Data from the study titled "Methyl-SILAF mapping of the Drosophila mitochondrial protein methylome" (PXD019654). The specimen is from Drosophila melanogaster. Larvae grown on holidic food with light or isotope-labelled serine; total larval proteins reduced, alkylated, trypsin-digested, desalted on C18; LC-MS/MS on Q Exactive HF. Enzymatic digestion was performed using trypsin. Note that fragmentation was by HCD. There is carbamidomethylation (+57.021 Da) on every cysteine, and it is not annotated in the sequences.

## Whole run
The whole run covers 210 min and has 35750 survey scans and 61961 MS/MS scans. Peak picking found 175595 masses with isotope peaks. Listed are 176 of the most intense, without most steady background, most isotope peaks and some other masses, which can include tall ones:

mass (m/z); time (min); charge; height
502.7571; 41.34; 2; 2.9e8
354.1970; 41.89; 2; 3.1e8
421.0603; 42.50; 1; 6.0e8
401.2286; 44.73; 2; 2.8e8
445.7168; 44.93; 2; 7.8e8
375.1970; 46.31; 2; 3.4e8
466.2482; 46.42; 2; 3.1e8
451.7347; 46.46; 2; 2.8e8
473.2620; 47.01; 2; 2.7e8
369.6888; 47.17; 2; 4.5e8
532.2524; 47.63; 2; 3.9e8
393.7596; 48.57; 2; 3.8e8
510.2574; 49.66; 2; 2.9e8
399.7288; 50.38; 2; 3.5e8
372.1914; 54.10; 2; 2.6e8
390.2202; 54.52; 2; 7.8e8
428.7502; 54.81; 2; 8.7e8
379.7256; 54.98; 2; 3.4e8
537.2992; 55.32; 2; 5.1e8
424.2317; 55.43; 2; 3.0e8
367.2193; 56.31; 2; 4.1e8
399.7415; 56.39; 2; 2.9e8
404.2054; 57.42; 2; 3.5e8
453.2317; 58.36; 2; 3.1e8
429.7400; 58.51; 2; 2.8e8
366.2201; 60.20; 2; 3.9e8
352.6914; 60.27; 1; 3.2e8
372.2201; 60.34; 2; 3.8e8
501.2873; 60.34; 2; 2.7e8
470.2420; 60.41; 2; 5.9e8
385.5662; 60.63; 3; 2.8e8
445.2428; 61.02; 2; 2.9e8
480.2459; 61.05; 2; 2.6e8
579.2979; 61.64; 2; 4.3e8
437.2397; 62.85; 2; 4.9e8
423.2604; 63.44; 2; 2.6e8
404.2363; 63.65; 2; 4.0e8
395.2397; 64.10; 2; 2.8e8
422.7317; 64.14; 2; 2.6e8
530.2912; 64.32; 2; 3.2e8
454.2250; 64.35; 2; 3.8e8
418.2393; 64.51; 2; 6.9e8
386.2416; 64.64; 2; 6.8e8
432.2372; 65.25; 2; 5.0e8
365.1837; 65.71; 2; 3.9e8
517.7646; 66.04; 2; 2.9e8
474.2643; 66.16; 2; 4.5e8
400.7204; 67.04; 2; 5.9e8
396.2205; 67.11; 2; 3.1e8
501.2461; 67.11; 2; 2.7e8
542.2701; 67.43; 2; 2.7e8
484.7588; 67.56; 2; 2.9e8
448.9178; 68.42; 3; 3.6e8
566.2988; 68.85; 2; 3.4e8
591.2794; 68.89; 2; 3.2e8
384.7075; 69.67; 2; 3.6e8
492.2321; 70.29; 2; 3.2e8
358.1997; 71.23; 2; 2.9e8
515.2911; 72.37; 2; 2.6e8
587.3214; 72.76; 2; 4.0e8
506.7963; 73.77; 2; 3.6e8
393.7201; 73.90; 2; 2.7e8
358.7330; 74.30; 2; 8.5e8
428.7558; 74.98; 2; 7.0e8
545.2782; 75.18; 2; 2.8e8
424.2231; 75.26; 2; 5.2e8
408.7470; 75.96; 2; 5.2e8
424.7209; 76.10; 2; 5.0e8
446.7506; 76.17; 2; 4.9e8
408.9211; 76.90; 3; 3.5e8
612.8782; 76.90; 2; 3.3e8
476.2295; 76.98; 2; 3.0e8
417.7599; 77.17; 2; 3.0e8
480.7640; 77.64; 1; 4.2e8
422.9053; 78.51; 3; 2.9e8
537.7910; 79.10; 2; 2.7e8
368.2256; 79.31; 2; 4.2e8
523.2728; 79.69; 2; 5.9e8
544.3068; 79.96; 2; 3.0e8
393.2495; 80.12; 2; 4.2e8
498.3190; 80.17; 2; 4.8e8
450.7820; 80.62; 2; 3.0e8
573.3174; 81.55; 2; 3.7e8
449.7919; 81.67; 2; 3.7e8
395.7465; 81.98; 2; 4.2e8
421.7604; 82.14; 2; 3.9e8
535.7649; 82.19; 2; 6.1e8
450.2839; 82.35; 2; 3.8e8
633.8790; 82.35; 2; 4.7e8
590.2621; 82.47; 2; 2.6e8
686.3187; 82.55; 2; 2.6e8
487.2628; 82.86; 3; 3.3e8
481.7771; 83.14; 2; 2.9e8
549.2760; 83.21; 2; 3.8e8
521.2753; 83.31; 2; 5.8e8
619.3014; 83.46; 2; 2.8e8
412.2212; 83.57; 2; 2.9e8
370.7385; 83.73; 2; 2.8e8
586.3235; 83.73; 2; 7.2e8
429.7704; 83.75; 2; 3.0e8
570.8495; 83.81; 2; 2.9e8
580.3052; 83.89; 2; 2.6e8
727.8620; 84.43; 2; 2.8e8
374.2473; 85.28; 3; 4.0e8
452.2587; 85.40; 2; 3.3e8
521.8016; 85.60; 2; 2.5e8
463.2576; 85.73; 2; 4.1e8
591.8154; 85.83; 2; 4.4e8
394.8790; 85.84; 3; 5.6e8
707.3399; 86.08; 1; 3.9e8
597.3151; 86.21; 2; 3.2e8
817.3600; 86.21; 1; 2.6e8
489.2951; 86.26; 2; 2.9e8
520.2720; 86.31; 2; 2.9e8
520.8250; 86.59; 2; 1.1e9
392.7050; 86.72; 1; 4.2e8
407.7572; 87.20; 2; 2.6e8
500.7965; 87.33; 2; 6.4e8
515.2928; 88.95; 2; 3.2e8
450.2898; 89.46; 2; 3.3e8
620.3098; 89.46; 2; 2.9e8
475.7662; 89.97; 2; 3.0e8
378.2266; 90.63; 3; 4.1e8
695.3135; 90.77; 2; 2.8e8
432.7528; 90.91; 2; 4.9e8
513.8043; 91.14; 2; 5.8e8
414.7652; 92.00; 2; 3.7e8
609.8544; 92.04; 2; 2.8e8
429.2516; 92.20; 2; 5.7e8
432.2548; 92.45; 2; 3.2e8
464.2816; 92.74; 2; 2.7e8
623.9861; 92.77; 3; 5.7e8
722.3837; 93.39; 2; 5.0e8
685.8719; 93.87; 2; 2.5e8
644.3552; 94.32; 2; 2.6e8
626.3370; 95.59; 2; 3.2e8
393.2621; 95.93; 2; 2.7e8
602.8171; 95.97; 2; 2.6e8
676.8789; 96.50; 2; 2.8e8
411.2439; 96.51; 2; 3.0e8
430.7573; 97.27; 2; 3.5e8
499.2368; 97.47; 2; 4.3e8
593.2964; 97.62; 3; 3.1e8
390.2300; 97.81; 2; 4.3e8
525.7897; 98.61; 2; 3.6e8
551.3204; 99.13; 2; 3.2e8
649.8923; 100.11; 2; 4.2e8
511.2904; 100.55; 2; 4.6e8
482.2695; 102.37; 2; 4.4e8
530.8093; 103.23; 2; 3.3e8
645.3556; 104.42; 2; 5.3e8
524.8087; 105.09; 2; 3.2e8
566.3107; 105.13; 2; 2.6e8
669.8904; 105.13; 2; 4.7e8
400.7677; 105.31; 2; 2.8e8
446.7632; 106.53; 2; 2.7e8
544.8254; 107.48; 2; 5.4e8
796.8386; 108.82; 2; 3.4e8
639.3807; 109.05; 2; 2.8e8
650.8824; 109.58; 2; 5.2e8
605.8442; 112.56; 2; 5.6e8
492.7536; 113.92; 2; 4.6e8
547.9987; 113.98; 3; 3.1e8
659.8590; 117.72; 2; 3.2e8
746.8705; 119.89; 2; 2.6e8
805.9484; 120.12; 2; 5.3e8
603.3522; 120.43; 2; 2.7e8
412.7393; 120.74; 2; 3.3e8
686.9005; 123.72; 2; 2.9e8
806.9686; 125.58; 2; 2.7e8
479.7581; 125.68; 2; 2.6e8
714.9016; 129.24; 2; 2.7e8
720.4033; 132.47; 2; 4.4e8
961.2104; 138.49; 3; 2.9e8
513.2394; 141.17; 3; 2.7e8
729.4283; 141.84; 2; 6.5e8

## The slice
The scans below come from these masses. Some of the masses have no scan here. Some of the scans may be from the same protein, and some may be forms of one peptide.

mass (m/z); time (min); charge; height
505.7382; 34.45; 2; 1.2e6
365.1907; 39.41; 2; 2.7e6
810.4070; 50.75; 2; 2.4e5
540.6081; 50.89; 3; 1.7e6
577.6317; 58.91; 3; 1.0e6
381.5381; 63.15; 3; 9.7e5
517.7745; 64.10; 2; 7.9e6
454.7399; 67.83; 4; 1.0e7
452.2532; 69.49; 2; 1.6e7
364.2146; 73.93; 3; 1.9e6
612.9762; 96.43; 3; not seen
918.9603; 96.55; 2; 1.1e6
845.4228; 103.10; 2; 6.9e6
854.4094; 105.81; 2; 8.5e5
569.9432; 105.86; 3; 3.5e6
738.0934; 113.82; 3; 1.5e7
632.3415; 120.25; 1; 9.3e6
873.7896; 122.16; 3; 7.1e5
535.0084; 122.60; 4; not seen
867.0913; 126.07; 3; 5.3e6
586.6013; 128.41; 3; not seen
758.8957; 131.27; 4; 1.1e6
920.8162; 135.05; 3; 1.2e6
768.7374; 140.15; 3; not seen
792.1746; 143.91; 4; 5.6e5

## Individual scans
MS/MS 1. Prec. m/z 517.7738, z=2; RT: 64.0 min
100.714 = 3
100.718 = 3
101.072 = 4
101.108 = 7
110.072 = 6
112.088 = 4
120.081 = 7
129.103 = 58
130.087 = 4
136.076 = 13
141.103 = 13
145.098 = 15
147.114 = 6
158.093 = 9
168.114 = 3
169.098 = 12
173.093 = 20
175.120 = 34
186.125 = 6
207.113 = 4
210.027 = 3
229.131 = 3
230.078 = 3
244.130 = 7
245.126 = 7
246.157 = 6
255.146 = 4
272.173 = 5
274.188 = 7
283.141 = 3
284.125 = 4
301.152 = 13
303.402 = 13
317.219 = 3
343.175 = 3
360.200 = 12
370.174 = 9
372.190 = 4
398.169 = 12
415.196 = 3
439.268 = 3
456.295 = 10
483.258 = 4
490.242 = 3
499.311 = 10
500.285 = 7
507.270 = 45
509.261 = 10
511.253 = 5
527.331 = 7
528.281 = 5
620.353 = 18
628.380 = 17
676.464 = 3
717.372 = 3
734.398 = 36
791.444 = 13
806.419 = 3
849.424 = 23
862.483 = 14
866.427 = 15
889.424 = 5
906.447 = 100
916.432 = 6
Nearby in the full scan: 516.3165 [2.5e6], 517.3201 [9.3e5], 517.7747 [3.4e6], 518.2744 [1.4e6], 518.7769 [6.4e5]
Likeliest peptide: KGDNIFNAR (0.99)
Marked peaks: 175.120 y1, 246.157 y2, 360.200 y3, 507.270 y4, 620.353 y5, 734.398 y6, 849.424 y7, 906.447 y8, 186.125 b2, 301.152 b3, 415.196 b4, 528.281 b5, 158.093 y1-NH3, 229.131 y2-NH3, 343.175 y3-NH3, 490.242 y4-NH3, 717.372 y6-NH3, 889.424 y8-NH3, 168.114 b2-H2O, 169.098 b2-NH3, 283.141 b3-H2O, 284.125 b3-NH3, 398.169 b4-NH3, 511.253 b5-NH3, 101.108 a1, 500.285 a5, 509.261 p-NH3²⁺, 230.078 int. DN, 112.088 Imm-R-NH3, 120.081 Imm-F

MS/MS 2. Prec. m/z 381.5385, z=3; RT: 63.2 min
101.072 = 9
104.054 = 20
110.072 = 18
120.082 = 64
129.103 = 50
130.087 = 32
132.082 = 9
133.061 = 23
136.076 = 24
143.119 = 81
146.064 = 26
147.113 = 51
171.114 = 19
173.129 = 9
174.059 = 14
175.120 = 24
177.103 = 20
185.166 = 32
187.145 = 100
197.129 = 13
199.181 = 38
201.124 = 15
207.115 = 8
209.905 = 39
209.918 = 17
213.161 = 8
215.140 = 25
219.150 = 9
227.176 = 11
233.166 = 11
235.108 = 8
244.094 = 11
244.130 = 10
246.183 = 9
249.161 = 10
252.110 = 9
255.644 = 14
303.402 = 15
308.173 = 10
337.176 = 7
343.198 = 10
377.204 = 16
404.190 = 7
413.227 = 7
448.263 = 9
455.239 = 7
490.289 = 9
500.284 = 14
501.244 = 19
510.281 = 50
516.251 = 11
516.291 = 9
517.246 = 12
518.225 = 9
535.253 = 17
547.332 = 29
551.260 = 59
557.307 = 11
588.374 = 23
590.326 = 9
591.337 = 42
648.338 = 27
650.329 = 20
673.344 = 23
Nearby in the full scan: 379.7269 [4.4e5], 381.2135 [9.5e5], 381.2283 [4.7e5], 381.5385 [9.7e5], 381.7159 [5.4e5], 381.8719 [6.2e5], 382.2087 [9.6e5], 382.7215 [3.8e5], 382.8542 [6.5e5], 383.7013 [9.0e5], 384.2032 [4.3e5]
Likeliest peptide: DQIIYPHTR (0.90)
Marked peaks: 175.120 y1, 413.227 y3, 207.115 y3²⁺, 510.281 y4, 255.644 y4²⁺, 673.344 y5, 337.176 y5²⁺, 343.198 y8³⁺, 244.094 b2, 101.072 Imm-Q, 110.072 Imm-H, 136.076 Imm-Y

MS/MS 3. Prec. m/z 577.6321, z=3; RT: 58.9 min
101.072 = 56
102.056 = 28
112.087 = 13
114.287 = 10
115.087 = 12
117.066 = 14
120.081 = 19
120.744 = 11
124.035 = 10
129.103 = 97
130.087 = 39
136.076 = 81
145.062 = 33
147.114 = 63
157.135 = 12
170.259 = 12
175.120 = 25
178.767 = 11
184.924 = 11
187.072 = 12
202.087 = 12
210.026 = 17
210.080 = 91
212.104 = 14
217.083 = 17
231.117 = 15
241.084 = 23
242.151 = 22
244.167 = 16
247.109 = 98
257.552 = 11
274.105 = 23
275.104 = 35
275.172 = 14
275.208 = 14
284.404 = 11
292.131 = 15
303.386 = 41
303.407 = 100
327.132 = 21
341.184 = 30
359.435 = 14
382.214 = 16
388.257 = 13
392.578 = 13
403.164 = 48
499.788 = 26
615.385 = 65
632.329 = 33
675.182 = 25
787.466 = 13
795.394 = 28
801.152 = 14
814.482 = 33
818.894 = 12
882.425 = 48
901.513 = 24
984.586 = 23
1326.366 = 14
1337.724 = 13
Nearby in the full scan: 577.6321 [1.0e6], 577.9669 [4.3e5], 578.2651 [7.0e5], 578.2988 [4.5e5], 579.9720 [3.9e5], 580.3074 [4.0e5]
Likeliest peptide: [Gln->pyro-Glu]-QYQESQGLAQPDKKK (0.99)
Marked peaks: 147.114 y1, 275.208 y2, 615.385 y5, 814.482 y7, 984.586 y9, 275.104 b2, 403.164 b3, 129.103 y1-H2O, 130.087 y1-NH3, 247.109 a2, 242.151 int. GLA, 341.184 int. PDK, 101.072 Imm-Q, 102.056 Imm-E, 136.076 Imm-Y
Probable co-eluting peptide: SGESYEDLQK [z=2] - 145.062 b2, 274.105 b3, 275.172 y2, 388.257 y3, 632.329 y5, 795.394 y6, 882.425 y7

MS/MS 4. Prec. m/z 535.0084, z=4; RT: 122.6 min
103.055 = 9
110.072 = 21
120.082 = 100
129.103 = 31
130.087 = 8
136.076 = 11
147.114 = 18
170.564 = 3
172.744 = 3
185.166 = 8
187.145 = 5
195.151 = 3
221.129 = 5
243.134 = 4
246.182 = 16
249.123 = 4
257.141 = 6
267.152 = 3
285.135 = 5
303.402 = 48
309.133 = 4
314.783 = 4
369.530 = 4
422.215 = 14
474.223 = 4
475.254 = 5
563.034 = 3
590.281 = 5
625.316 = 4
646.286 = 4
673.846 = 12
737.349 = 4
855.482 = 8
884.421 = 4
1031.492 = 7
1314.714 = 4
Likeliest peptide: FTKEDPTFHFFFDNDVK at M+3 (0.99)
Marked peaks: 147.114 y1, 246.182 y2, 475.254 y4, 590.281 y5, 737.349 y6, 884.421 y7, 1031.492 y8, 249.123 b2, 129.103 y1-H2O, 130.087 y1-NH3, 221.129 a2, 257.141 int. FH-CO, 285.135 int. FH, 474.223 int. TKED, 110.072 Imm-H, 120.082 Imm-F

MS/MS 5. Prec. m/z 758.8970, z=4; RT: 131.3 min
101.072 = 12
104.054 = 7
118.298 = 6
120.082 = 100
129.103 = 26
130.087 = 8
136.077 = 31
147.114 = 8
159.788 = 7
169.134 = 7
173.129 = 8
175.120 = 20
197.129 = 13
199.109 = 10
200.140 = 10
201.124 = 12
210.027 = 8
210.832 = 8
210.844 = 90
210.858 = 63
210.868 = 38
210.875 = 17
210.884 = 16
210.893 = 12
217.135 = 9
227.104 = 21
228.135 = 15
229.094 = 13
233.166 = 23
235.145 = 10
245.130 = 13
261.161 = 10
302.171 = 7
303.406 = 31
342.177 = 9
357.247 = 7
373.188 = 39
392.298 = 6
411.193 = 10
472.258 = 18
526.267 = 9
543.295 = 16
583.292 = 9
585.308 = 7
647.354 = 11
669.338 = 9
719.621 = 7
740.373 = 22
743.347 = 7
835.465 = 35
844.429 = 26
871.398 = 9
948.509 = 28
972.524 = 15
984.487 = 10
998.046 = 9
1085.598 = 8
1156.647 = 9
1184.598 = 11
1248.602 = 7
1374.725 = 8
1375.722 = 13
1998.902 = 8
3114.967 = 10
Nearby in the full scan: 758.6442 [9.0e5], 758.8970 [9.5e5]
Likeliest peptide: NNLSMESIFVPEPVVSMAIKPNNTKDR at M+2 (0.90)
Marked peaks: 175.120 y1, 844.429 y7, 972.524 y8, 1085.598 y9, 1156.647 y10, 1374.725 y12, 835.465 y15²⁺, 948.509 y17²⁺, 998.046 y18²⁺, 229.094 b2, 342.177 b3, 871.398 b8-H2O, 585.308 int. PVVSMA, 104.054 Imm-M, 120.082 Imm-F, 1375.722 y12+i

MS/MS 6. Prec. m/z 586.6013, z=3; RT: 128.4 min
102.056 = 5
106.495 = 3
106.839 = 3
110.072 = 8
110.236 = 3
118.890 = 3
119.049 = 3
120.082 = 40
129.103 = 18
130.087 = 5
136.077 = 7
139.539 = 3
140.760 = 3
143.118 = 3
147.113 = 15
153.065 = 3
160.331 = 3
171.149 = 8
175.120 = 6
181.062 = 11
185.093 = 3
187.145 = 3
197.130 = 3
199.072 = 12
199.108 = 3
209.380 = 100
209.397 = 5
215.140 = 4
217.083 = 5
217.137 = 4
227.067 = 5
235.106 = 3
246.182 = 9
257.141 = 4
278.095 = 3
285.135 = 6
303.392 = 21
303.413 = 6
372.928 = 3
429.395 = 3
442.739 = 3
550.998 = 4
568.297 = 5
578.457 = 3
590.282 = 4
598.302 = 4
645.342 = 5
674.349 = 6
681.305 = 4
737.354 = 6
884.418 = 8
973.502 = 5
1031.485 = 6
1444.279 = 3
Likeliest peptide: EDPTFHFFFDNDVK (0.90)
Marked peaks: 147.113 y1, 246.182 y2, 590.282 y5, 737.354 y6, 884.418 y7, 1031.485 y8, 129.103 y1-H2O, 130.087 y1-NH3, 227.067 b2-H2O, 102.056 a1, 217.083 a2, 110.072 Imm-H, 120.082 Imm-F

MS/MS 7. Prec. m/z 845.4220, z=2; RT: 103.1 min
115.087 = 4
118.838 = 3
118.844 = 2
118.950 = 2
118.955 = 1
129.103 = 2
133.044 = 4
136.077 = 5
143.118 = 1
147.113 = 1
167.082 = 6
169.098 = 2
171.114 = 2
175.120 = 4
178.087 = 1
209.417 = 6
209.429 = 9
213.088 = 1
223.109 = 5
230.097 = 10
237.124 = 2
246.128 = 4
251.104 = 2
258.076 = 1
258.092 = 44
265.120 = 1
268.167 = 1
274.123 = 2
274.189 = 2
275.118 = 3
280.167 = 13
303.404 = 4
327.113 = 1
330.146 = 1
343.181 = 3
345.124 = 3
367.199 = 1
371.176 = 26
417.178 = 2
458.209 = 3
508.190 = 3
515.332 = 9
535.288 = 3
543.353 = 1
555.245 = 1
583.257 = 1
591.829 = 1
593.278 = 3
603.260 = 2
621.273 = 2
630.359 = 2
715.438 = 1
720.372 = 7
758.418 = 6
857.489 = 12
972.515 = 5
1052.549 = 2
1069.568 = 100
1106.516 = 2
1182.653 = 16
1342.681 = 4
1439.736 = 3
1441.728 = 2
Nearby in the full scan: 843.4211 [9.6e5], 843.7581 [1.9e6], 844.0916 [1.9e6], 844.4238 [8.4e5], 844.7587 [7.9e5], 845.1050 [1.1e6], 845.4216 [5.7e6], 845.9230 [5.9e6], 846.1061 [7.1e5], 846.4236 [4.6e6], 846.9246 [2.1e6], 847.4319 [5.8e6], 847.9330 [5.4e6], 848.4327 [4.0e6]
Likeliest peptide: YSPCLPDVQDQIVR (0.99)
Marked peaks: 175.120 y1, 274.189 y2, 515.332 y4, 630.359 y5, 758.418 y6, 857.489 y7, 972.515 y8, 1069.568 y9, 535.288 y9²⁺, 1182.653 y10, 591.829 y10²⁺, 1342.681 y11, 1439.736 y12, 720.372 y12²⁺, 251.104 b2, 508.190 b4, 621.273 b5, 1052.549 y9-NH3, 330.146 b3-H2O, 603.260 b5-H2O, 223.109 a2, 593.278 a5, 213.088 int. PD, 230.097 int. PC-CO, 246.128 int. CL-CO, 258.092 int. PC, 274.123 int. CL, 327.113 int. SPC-H2O, 345.124 int. SPC, 371.176 int. PCL, 458.209 int. SPCL, 555.245 int. PDVQD, 583.257 int. PCLPD, 133.044 Imm-C(cam), 136.077 Imm-Y

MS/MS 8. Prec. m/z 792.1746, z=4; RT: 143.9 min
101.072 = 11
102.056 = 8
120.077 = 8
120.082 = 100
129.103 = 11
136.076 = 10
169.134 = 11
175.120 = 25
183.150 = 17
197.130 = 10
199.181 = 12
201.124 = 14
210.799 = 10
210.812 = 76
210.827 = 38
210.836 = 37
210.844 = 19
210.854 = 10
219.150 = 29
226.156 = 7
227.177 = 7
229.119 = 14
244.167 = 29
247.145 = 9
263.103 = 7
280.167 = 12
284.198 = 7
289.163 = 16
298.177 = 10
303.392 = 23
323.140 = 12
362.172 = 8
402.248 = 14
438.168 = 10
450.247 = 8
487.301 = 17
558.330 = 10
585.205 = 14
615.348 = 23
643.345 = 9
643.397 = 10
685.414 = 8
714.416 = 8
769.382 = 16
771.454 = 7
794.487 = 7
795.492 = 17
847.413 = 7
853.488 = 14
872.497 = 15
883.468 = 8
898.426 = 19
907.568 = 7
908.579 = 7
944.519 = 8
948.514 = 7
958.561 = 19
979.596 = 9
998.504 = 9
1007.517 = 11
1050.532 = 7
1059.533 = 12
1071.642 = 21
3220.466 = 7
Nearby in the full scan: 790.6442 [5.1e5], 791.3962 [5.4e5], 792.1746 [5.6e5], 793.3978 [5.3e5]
Likeliest peptide: IIGVMEPLPPNQNTLLEFVDETVGTNVPK at M+1 (0.85)
Marked peaks: 244.167 y2, 558.330 y5, 615.348 y6, 714.416 y7, 944.519 y9, 1059.533 y10, 227.177 b2, 284.198 b3, 643.345 b6, 853.488 b8, 129.103 y1-H2O, 226.156 y2-H2O, 1050.532 y19-H2O²⁺, 199.181 a2, 362.172 int. FVD, 101.072 Imm-Q, 102.056 Imm-E, 120.082 Imm-F

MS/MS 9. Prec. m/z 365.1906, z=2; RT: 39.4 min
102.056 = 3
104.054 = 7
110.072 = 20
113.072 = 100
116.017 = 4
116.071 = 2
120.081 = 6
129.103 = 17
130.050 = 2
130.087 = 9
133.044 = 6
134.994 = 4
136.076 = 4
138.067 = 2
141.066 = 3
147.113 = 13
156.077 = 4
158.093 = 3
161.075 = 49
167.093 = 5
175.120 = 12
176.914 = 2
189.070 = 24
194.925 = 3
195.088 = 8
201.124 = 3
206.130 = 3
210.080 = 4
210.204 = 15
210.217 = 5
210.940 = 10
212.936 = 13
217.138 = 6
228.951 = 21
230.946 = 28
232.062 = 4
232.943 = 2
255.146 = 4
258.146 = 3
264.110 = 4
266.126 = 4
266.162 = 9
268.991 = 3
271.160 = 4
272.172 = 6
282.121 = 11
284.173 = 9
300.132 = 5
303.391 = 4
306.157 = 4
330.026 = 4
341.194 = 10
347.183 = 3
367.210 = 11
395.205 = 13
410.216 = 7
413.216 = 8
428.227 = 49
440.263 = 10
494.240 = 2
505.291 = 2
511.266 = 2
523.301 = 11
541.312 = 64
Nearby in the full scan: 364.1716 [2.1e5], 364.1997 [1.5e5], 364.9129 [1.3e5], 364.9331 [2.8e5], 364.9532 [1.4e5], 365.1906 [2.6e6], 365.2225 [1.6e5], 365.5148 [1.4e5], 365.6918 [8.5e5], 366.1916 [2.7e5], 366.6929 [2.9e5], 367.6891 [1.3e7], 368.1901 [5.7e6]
Likeliest peptide: GMLSGHK (0.99)
Marked peaks: 147.113 y1, 284.173 y2, 341.194 y3, 428.227 y4, 541.312 y5, 271.160 y5²⁺, 189.070 b2, 129.103 y1-H2O, 130.087 y1-NH3, 266.162 y2-H2O, 410.216 y4-H2O, 523.301 y5-H2O, 161.075 a2, 258.146 int. LSG, 264.110 int. SGH-H2O, 282.121 int. SGH, 395.205 int. LSGH, 104.054 Imm-M, 110.072 Imm-H

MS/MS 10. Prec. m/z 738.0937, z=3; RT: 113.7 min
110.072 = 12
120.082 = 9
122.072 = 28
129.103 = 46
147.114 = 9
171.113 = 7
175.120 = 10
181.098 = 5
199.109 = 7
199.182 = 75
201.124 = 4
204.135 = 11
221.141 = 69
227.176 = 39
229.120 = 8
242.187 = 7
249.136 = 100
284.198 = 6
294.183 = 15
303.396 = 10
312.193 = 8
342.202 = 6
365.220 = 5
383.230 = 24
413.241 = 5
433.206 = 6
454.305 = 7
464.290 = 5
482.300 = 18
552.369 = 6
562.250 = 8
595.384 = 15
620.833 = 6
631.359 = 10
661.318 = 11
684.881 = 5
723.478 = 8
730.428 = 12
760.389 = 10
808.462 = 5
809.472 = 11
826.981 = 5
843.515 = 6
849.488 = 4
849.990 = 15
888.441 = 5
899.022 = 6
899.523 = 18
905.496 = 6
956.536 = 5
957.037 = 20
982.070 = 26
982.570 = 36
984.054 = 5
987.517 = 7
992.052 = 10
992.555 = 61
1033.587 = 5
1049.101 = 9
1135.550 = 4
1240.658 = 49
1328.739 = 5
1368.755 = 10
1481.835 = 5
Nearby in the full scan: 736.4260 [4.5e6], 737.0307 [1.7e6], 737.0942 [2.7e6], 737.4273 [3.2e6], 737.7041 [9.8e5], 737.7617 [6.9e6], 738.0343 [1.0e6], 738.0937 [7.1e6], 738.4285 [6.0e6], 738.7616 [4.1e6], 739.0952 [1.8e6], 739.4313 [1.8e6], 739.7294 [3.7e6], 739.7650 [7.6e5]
Likeliest peptide: ILGELWPTWGGKVTKPSRGK at M+2 (0.80)
Marked peaks: 147.114 y1, 204.135 y2, 899.523 y16²⁺, 992.555 y18²⁺, 227.176 b2, 284.198 b3, 413.241 b4, 129.103 y1-H2O, 1481.835 y14-NH3, 199.182 a2

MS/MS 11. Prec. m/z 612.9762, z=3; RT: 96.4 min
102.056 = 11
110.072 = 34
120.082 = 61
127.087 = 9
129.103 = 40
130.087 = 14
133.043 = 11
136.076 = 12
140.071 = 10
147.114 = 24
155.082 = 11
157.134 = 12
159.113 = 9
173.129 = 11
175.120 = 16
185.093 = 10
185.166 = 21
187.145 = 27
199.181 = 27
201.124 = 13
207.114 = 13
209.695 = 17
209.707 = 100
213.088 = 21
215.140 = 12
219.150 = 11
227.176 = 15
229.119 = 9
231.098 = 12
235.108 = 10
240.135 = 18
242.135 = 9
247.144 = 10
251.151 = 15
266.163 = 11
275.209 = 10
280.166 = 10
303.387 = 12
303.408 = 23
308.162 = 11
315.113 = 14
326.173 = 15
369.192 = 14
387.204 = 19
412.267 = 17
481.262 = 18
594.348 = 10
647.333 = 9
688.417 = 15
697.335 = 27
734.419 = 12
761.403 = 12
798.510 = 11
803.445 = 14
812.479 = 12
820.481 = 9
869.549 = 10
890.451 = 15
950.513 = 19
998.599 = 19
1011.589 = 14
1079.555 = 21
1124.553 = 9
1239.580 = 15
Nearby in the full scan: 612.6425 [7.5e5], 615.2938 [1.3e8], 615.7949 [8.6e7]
Likeliest peptide: ETLVGPCEFDYLHKK at M+1 (0.99)
Marked peaks: 147.114 y1, 275.209 y2, 412.267 y3, 688.417 y5, 803.445 y6, 950.513 y7, 1079.555 y8, 1239.580 y9, 697.335 y11²⁺, 231.098 b2, 129.103 y1-H2O, 130.087 y1-NH3, 213.088 b2-H2O, 326.173 b3-H2O, 102.056 a1, 315.113 int. GPC, 110.072 Imm-H, 120.082 Imm-F, 133.043 Imm-C(cam), 136.076 Imm-Y

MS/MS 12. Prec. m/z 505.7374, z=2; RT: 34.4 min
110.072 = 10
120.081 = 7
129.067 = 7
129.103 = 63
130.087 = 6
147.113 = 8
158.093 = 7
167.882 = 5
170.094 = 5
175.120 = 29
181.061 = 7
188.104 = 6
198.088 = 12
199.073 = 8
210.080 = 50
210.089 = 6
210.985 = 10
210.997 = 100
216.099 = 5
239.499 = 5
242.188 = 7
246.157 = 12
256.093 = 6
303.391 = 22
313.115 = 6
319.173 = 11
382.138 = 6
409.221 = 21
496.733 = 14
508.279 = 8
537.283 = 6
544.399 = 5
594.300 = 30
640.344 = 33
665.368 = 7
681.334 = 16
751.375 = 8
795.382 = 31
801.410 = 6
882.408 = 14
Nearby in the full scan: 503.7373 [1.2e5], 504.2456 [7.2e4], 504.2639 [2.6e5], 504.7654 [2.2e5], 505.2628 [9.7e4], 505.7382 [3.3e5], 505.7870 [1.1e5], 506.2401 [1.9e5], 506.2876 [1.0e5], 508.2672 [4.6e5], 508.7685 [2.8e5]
Likeliest peptide: QSGGSGQYAR (0.99)
Marked peaks: 175.120 y1, 246.157 y2, 409.221 y3, 537.283 y4, 594.300 y5, 681.334 y6, 795.382 y8, 882.408 y9, 216.099 b2, 158.093 y1-NH3, 198.088 b2-H2O, 199.073 b2-NH3, 256.093 b3-NH3, 313.115 b4-NH3, 188.104 a2, 496.733 p-H2O²⁺

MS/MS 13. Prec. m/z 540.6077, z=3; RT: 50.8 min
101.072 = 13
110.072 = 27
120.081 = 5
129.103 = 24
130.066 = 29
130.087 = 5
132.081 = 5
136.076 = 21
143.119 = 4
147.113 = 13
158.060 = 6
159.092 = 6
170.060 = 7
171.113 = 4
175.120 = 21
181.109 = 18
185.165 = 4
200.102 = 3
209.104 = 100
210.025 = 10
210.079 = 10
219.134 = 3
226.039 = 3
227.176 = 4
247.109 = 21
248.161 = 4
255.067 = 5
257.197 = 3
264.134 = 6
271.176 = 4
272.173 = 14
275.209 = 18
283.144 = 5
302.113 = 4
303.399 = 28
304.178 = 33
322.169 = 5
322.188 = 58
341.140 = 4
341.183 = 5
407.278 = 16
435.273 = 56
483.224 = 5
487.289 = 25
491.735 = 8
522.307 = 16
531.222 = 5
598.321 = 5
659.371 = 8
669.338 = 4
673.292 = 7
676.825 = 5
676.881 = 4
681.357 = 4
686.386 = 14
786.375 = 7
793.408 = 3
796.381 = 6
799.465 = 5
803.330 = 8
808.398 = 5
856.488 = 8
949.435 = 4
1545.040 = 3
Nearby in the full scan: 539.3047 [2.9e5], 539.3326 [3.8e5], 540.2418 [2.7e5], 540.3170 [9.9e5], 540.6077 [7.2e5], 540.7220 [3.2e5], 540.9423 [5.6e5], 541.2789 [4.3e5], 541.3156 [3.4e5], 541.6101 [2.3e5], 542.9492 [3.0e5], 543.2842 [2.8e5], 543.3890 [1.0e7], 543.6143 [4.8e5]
Likeliest peptide: QYQESQGLAQPDKK (0.90)
Marked peaks: 147.113 y1, 275.209 y2, 487.289 y4, 686.386 y6, 799.465 y7, 856.488 y8, 129.103 y1-H2O, 130.087 y1-NH3, 257.197 y2-H2O, 598.321 y5-NH3, 531.222 b4-H2O, 803.330 b7-H2O, 101.072 a1, 264.134 a2, 136.076 Imm-Y

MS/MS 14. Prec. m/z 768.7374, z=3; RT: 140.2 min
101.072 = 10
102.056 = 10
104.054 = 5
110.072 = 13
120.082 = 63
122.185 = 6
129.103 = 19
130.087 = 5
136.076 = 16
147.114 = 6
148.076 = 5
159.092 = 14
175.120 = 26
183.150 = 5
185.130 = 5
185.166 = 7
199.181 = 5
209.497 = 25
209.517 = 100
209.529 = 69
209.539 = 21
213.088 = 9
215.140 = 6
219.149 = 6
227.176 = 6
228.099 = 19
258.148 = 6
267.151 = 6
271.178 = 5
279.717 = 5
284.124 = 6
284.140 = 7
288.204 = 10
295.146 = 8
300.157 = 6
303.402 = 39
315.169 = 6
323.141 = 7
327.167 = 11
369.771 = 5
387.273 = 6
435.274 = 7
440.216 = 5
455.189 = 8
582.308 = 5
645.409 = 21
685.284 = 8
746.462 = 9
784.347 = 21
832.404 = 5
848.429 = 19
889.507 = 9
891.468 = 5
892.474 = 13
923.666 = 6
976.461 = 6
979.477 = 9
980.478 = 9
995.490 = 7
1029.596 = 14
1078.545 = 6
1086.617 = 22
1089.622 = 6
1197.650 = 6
Likeliest peptide: not identified

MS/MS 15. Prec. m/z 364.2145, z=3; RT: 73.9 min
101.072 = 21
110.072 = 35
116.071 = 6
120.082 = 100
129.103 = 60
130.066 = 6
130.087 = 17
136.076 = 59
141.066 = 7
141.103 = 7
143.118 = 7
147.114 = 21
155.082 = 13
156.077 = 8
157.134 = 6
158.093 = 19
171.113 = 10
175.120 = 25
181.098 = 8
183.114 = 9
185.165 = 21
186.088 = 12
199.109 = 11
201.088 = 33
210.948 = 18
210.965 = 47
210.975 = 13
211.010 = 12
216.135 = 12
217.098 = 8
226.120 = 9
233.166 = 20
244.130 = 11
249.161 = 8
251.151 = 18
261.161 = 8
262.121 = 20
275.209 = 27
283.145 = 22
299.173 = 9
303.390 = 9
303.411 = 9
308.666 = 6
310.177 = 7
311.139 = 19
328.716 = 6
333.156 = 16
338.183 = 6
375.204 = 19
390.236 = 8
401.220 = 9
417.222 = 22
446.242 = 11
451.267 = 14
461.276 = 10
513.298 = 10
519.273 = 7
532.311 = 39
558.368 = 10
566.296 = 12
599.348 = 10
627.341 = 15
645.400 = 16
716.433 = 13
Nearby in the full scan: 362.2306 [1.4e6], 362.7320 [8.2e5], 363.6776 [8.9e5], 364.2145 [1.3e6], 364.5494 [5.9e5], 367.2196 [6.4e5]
Likeliest peptide: LFNALAADKK (0.99)
Marked peaks: 147.114 y1, 275.209 y2, 390.236 y3, 461.276 y4, 532.311 y5, 645.400 y6, 716.433 y7, 261.161 b2, 375.204 b3, 446.242 b4, 129.103 y1-H2O, 130.087 y1-NH3, 233.166 a2, 299.173 int. NAL, 333.156 int. FNA, 120.082 Imm-F

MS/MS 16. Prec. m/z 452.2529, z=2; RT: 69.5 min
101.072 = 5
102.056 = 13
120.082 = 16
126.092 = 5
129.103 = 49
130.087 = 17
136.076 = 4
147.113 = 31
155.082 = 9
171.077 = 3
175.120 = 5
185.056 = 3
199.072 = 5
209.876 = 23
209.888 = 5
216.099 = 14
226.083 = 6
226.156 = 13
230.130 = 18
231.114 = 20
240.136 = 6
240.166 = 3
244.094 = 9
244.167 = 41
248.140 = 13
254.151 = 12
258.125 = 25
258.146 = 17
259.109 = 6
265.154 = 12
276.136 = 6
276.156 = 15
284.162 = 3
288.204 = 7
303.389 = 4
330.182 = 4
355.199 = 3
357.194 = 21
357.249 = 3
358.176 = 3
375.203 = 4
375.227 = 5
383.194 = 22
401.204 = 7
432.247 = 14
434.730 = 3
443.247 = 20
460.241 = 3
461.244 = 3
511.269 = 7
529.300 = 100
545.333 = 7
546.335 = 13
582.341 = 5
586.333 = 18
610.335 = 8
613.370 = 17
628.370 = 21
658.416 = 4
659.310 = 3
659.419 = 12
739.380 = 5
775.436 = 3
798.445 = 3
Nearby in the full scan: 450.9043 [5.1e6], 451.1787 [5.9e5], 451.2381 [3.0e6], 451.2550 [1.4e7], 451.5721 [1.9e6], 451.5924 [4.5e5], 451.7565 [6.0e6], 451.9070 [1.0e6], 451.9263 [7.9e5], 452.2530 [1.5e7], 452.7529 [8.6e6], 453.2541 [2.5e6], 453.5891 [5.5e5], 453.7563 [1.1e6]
Likeliest peptide: QFVPGVEK (0.99)
Marked peaks: 147.113 y1, 276.156 y2, 375.227 y3, 432.247 y4, 529.300 y5, 265.154 y5²⁺, 628.370 y6, 775.436 y7, 276.136 b2, 375.203 b3, 129.103 y1-H2O, 130.087 y1-NH3, 258.146 y2-H2O, 258.125 b2-H2O, 259.109 b2-NH3, 357.194 b3-H2O, 358.176 b3-NH3, 511.269 b5-H2O, 610.335 b6-H2O, 739.380 b7-H2O, 101.072 a1, 248.140 a2, 443.247 p-H2O²⁺, 155.082 int. PG, 254.151 int. VPG, 383.194 int. PGVE, 102.056 Imm-E, 120.082 Imm-F

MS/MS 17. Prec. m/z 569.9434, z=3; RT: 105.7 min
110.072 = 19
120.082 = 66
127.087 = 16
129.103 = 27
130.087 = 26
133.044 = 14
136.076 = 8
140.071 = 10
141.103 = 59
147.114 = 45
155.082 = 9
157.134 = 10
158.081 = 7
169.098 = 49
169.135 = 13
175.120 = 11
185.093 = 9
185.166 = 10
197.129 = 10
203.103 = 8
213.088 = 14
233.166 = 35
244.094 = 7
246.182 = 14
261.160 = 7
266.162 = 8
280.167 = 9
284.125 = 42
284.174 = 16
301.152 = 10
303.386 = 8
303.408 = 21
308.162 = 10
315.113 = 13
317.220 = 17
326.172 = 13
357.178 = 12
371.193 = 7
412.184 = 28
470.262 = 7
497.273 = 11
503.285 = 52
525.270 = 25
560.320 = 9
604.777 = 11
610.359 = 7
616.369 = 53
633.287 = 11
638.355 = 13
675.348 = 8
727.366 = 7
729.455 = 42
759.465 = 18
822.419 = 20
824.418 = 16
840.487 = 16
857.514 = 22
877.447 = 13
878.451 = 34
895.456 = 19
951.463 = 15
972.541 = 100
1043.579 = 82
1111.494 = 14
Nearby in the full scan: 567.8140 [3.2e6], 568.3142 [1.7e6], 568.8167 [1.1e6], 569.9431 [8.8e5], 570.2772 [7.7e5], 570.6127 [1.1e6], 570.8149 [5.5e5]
Likeliest peptide: ETLVGPCEFDYLHK (0.99)
Marked peaks: 147.114 y1, 284.174 y2, 560.320 y4, 675.348 y5, 822.419 y6, 951.463 y7, 1111.494 y8, 604.777 y9²⁺, 633.287 y10²⁺, 129.103 y1-H2O, 130.087 y1-NH3, 266.162 y2-H2O, 213.088 b2-H2O, 326.172 b3-H2O, 203.103 a2, 315.113 int. GPC, 110.072 Imm-H, 120.082 Imm-F, 133.044 Imm-C(cam), 136.076 Imm-Y

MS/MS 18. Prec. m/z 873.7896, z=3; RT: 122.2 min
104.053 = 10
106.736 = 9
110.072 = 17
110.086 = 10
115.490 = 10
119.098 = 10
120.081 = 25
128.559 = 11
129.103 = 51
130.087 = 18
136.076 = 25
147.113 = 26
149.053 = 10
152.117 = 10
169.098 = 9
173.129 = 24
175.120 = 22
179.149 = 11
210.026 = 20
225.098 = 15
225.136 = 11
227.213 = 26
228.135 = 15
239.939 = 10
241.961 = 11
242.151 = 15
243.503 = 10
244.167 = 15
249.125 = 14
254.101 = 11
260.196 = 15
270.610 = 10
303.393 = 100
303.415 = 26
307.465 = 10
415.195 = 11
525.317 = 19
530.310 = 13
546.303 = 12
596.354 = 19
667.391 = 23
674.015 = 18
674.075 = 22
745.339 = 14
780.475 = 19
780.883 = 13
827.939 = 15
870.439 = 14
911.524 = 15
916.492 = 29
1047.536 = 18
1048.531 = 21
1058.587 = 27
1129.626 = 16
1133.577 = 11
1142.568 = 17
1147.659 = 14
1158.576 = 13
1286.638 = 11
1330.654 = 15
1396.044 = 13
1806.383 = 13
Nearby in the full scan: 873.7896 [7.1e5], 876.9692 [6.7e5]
Likeliest peptide: LQDGGHHIVDSSELAFMLAAHGAIK at M+2 (0.90)
Marked peaks: 147.113 y1, 260.196 y2, 525.317 y5, 596.354 y6, 667.391 y7, 780.475 y8, 911.524 y9, 1058.587 y10, 1129.626 y11, 242.151 b2, 745.339 b7, 129.103 y1-H2O, 130.087 y1-NH3, 104.053 Imm-M, 110.072 Imm-H, 120.081 Imm-F

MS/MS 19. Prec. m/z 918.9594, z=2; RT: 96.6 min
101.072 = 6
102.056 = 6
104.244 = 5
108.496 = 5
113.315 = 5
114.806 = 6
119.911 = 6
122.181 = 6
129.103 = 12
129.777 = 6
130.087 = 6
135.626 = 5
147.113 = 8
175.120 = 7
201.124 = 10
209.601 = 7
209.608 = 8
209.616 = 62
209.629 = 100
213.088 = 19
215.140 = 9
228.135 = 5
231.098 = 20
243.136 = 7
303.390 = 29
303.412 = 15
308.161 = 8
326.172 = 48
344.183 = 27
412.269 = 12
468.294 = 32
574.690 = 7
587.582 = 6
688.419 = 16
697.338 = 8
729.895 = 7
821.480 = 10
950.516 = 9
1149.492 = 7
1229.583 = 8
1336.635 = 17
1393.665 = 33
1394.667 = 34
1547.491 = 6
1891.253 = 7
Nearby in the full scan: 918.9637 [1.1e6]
Likeliest peptide: ETLVGPCEFDYLHKK at M+1 (0.99)
Marked peaks: 147.113 y1, 412.269 y3, 688.419 y5, 950.516 y7, 1336.635 y10, 1393.665 y11, 697.338 y11²⁺, 231.098 b2, 344.183 b3, 129.103 y1-H2O, 130.087 y1-NH3, 213.088 b2-H2O, 326.172 b3-H2O, 102.056 a1, 1394.667 y11+i

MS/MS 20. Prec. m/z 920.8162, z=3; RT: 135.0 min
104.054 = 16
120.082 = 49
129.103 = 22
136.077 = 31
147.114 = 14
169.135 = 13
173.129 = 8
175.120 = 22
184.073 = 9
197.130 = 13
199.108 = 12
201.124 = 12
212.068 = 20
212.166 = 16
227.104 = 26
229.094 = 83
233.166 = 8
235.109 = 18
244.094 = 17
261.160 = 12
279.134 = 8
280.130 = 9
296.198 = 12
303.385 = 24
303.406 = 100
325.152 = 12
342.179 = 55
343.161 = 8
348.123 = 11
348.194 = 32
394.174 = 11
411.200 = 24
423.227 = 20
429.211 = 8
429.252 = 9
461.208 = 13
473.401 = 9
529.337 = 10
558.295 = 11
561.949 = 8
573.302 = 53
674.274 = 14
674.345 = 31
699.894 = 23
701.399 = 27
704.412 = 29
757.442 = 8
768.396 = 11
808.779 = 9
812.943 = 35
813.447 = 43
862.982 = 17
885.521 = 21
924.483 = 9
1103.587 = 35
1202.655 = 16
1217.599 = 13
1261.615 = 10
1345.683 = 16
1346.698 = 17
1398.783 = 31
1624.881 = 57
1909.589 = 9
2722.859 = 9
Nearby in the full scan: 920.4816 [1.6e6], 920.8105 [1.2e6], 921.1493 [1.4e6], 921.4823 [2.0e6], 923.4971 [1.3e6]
Likeliest peptide: NNLSMESIFVPEPVVSMAIKPNNTK at M+1 (0.90)
Marked peaks: 147.114 y1, 573.302 y5, 701.399 y6, 885.521 y8, 1103.587 y10, 1202.655 y11, 1398.783 y13, 699.894 y13²⁺, 1624.881 y15, 812.943 y15²⁺, 229.094 b2, 342.179 b3, 429.211 b4, 129.103 y1-H2O, 212.068 b2-NH3, 325.152 b3-NH3, 411.200 b4-H2O, 169.135 int. VP-CO, 173.129 int. LS-CO, 197.130 int. VP, 199.108 int. PE-CO, 201.124 int. LS, 227.104 int. PE, 233.166 int. IF-CO, 261.160 int. IF, 296.198 int. PVV, 348.123 int. SME, 348.194 int. SIF, 423.227 int. VPEP, 461.208 int. LSME, 104.054 Imm-M, 120.082 Imm-F, 813.447 y15²⁺+i

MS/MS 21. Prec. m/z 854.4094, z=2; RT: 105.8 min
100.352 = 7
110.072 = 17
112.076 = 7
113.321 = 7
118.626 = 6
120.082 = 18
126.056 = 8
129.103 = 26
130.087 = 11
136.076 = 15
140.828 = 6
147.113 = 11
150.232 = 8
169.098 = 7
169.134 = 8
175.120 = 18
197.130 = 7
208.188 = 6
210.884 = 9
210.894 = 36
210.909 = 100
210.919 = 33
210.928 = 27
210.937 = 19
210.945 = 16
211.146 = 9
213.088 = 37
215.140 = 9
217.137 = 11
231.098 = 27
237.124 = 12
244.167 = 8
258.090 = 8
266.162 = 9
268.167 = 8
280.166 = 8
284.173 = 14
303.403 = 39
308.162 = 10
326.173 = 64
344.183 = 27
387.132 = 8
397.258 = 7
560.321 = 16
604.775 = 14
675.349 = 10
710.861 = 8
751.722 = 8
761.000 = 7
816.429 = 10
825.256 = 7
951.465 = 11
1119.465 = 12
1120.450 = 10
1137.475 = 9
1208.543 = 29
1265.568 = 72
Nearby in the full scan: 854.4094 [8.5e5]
The same neutral mass as scan 17, in a different charge state and at about the same time. Recurring here: that scan's y1, y2, y4, y5, y7 and y9²⁺.
Likeliest peptide: ETLVGPCEFDYLHK (0.99)
Marked peaks: 147.113 y1, 284.173 y2, 397.258 y3, 560.321 y4, 675.349 y5, 951.465 y7, 1208.543 y9, 604.775 y9²⁺, 1265.568 y10, 231.098 b2, 344.183 b3, 129.103 y1-H2O, 130.087 y1-NH3, 266.162 y2-H2O, 213.088 b2-H2O, 326.173 b3-H2O, 197.130 int. TL-H2O, 215.140 int. TL, 258.090 int. PC, 387.132 int. PCE, 110.072 Imm-H, 120.082 Imm-F, 136.076 Imm-Y

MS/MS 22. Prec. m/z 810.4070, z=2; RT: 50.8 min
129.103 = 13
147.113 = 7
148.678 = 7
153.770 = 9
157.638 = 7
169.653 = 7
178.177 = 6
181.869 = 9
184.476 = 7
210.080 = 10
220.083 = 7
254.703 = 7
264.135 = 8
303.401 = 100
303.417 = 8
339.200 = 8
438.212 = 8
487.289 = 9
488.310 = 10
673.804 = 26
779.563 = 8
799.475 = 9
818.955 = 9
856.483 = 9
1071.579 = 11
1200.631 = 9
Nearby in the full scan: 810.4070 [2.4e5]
Same neutral mass as scan 13, in a different charge state and at about the same time. Recurring here: scan 13's y1, y4, y7 and y8.
Likeliest peptide: QYQESQGLAQPDKK (0.90)
Marked peaks: 147.113 y1, 487.289 y4, 799.475 y7, 856.483 y8, 1071.579 y10, 1200.631 y11, 129.103 y1-H2O, 264.135 a2

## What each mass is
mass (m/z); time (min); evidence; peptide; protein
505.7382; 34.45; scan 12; QSGGSGQYAR; mEFG1
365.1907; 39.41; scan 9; GMLSGHK; mEFG1
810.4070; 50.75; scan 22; QYQESQGLAQPDKK; mEFG1
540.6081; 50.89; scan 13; QYQESQGLAQPDKK; mEFG1
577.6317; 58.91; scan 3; [Gln->pyro-Glu]-QYQESQGLAQPDKKK; mEFG1
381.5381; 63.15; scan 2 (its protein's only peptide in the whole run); DQIIYPHTR; Abcd3 (rests on one peptide)
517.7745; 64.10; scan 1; KGDNIFNAR; mEFG1
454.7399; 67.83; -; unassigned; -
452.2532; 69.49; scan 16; QFVPGVEK; mEFG1
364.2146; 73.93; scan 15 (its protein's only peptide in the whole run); LFNALAADKK; Spase25 (rests on one peptide)
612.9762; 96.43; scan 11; ETLVGPCEFDYLHKK at M+1; mEFG1
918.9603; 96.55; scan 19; ETLVGPCEFDYLHKK at M+1; mEFG1
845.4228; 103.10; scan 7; YSPCLPDVQDQIVR; mEFG1
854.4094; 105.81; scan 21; ETLVGPCEFDYLHK; mEFG1
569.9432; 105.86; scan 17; ETLVGPCEFDYLHK; mEFG1
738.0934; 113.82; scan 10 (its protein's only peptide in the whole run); ILGELWPTWGGKVTKPSRGK at M+2 (uncertain); Abcd3, if the peptide is right (rests on one peptide)
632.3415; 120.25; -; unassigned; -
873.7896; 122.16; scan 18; LQDGGHHIVDSSELAFMLAAHGAIK at M+2; mEFG1
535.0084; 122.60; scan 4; FTKEDPTFHFFFDNDVK at M+3; mEFG1
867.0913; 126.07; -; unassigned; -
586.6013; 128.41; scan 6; EDPTFHFFFDNDVK; mEFG1
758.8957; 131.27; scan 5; NNLSMESIFVPEPVVSMAIKPNNTKDR at M+2; mEFG1
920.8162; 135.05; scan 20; NNLSMESIFVPEPVVSMAIKPNNTK at M+1; mEFG1
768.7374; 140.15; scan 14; unassigned; -
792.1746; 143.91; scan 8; IIGVMEPLPPNQNTLLEFVDETVGTNVPK at M+1; mEFG1

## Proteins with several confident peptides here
- Scans 1, 3, 4, 5, 6, 7, 8, 9, 11, 12, 13, 16, 17, 18, 19, 20, 21 and 22: 15 peptides of Elongation factor G, mitochondrial (mEFG1, Q9VM33). These scans cover residues 374-382, 431-457, 467-483, 521-582, 591-597, 605-629 and 714-742 of its 745 residues.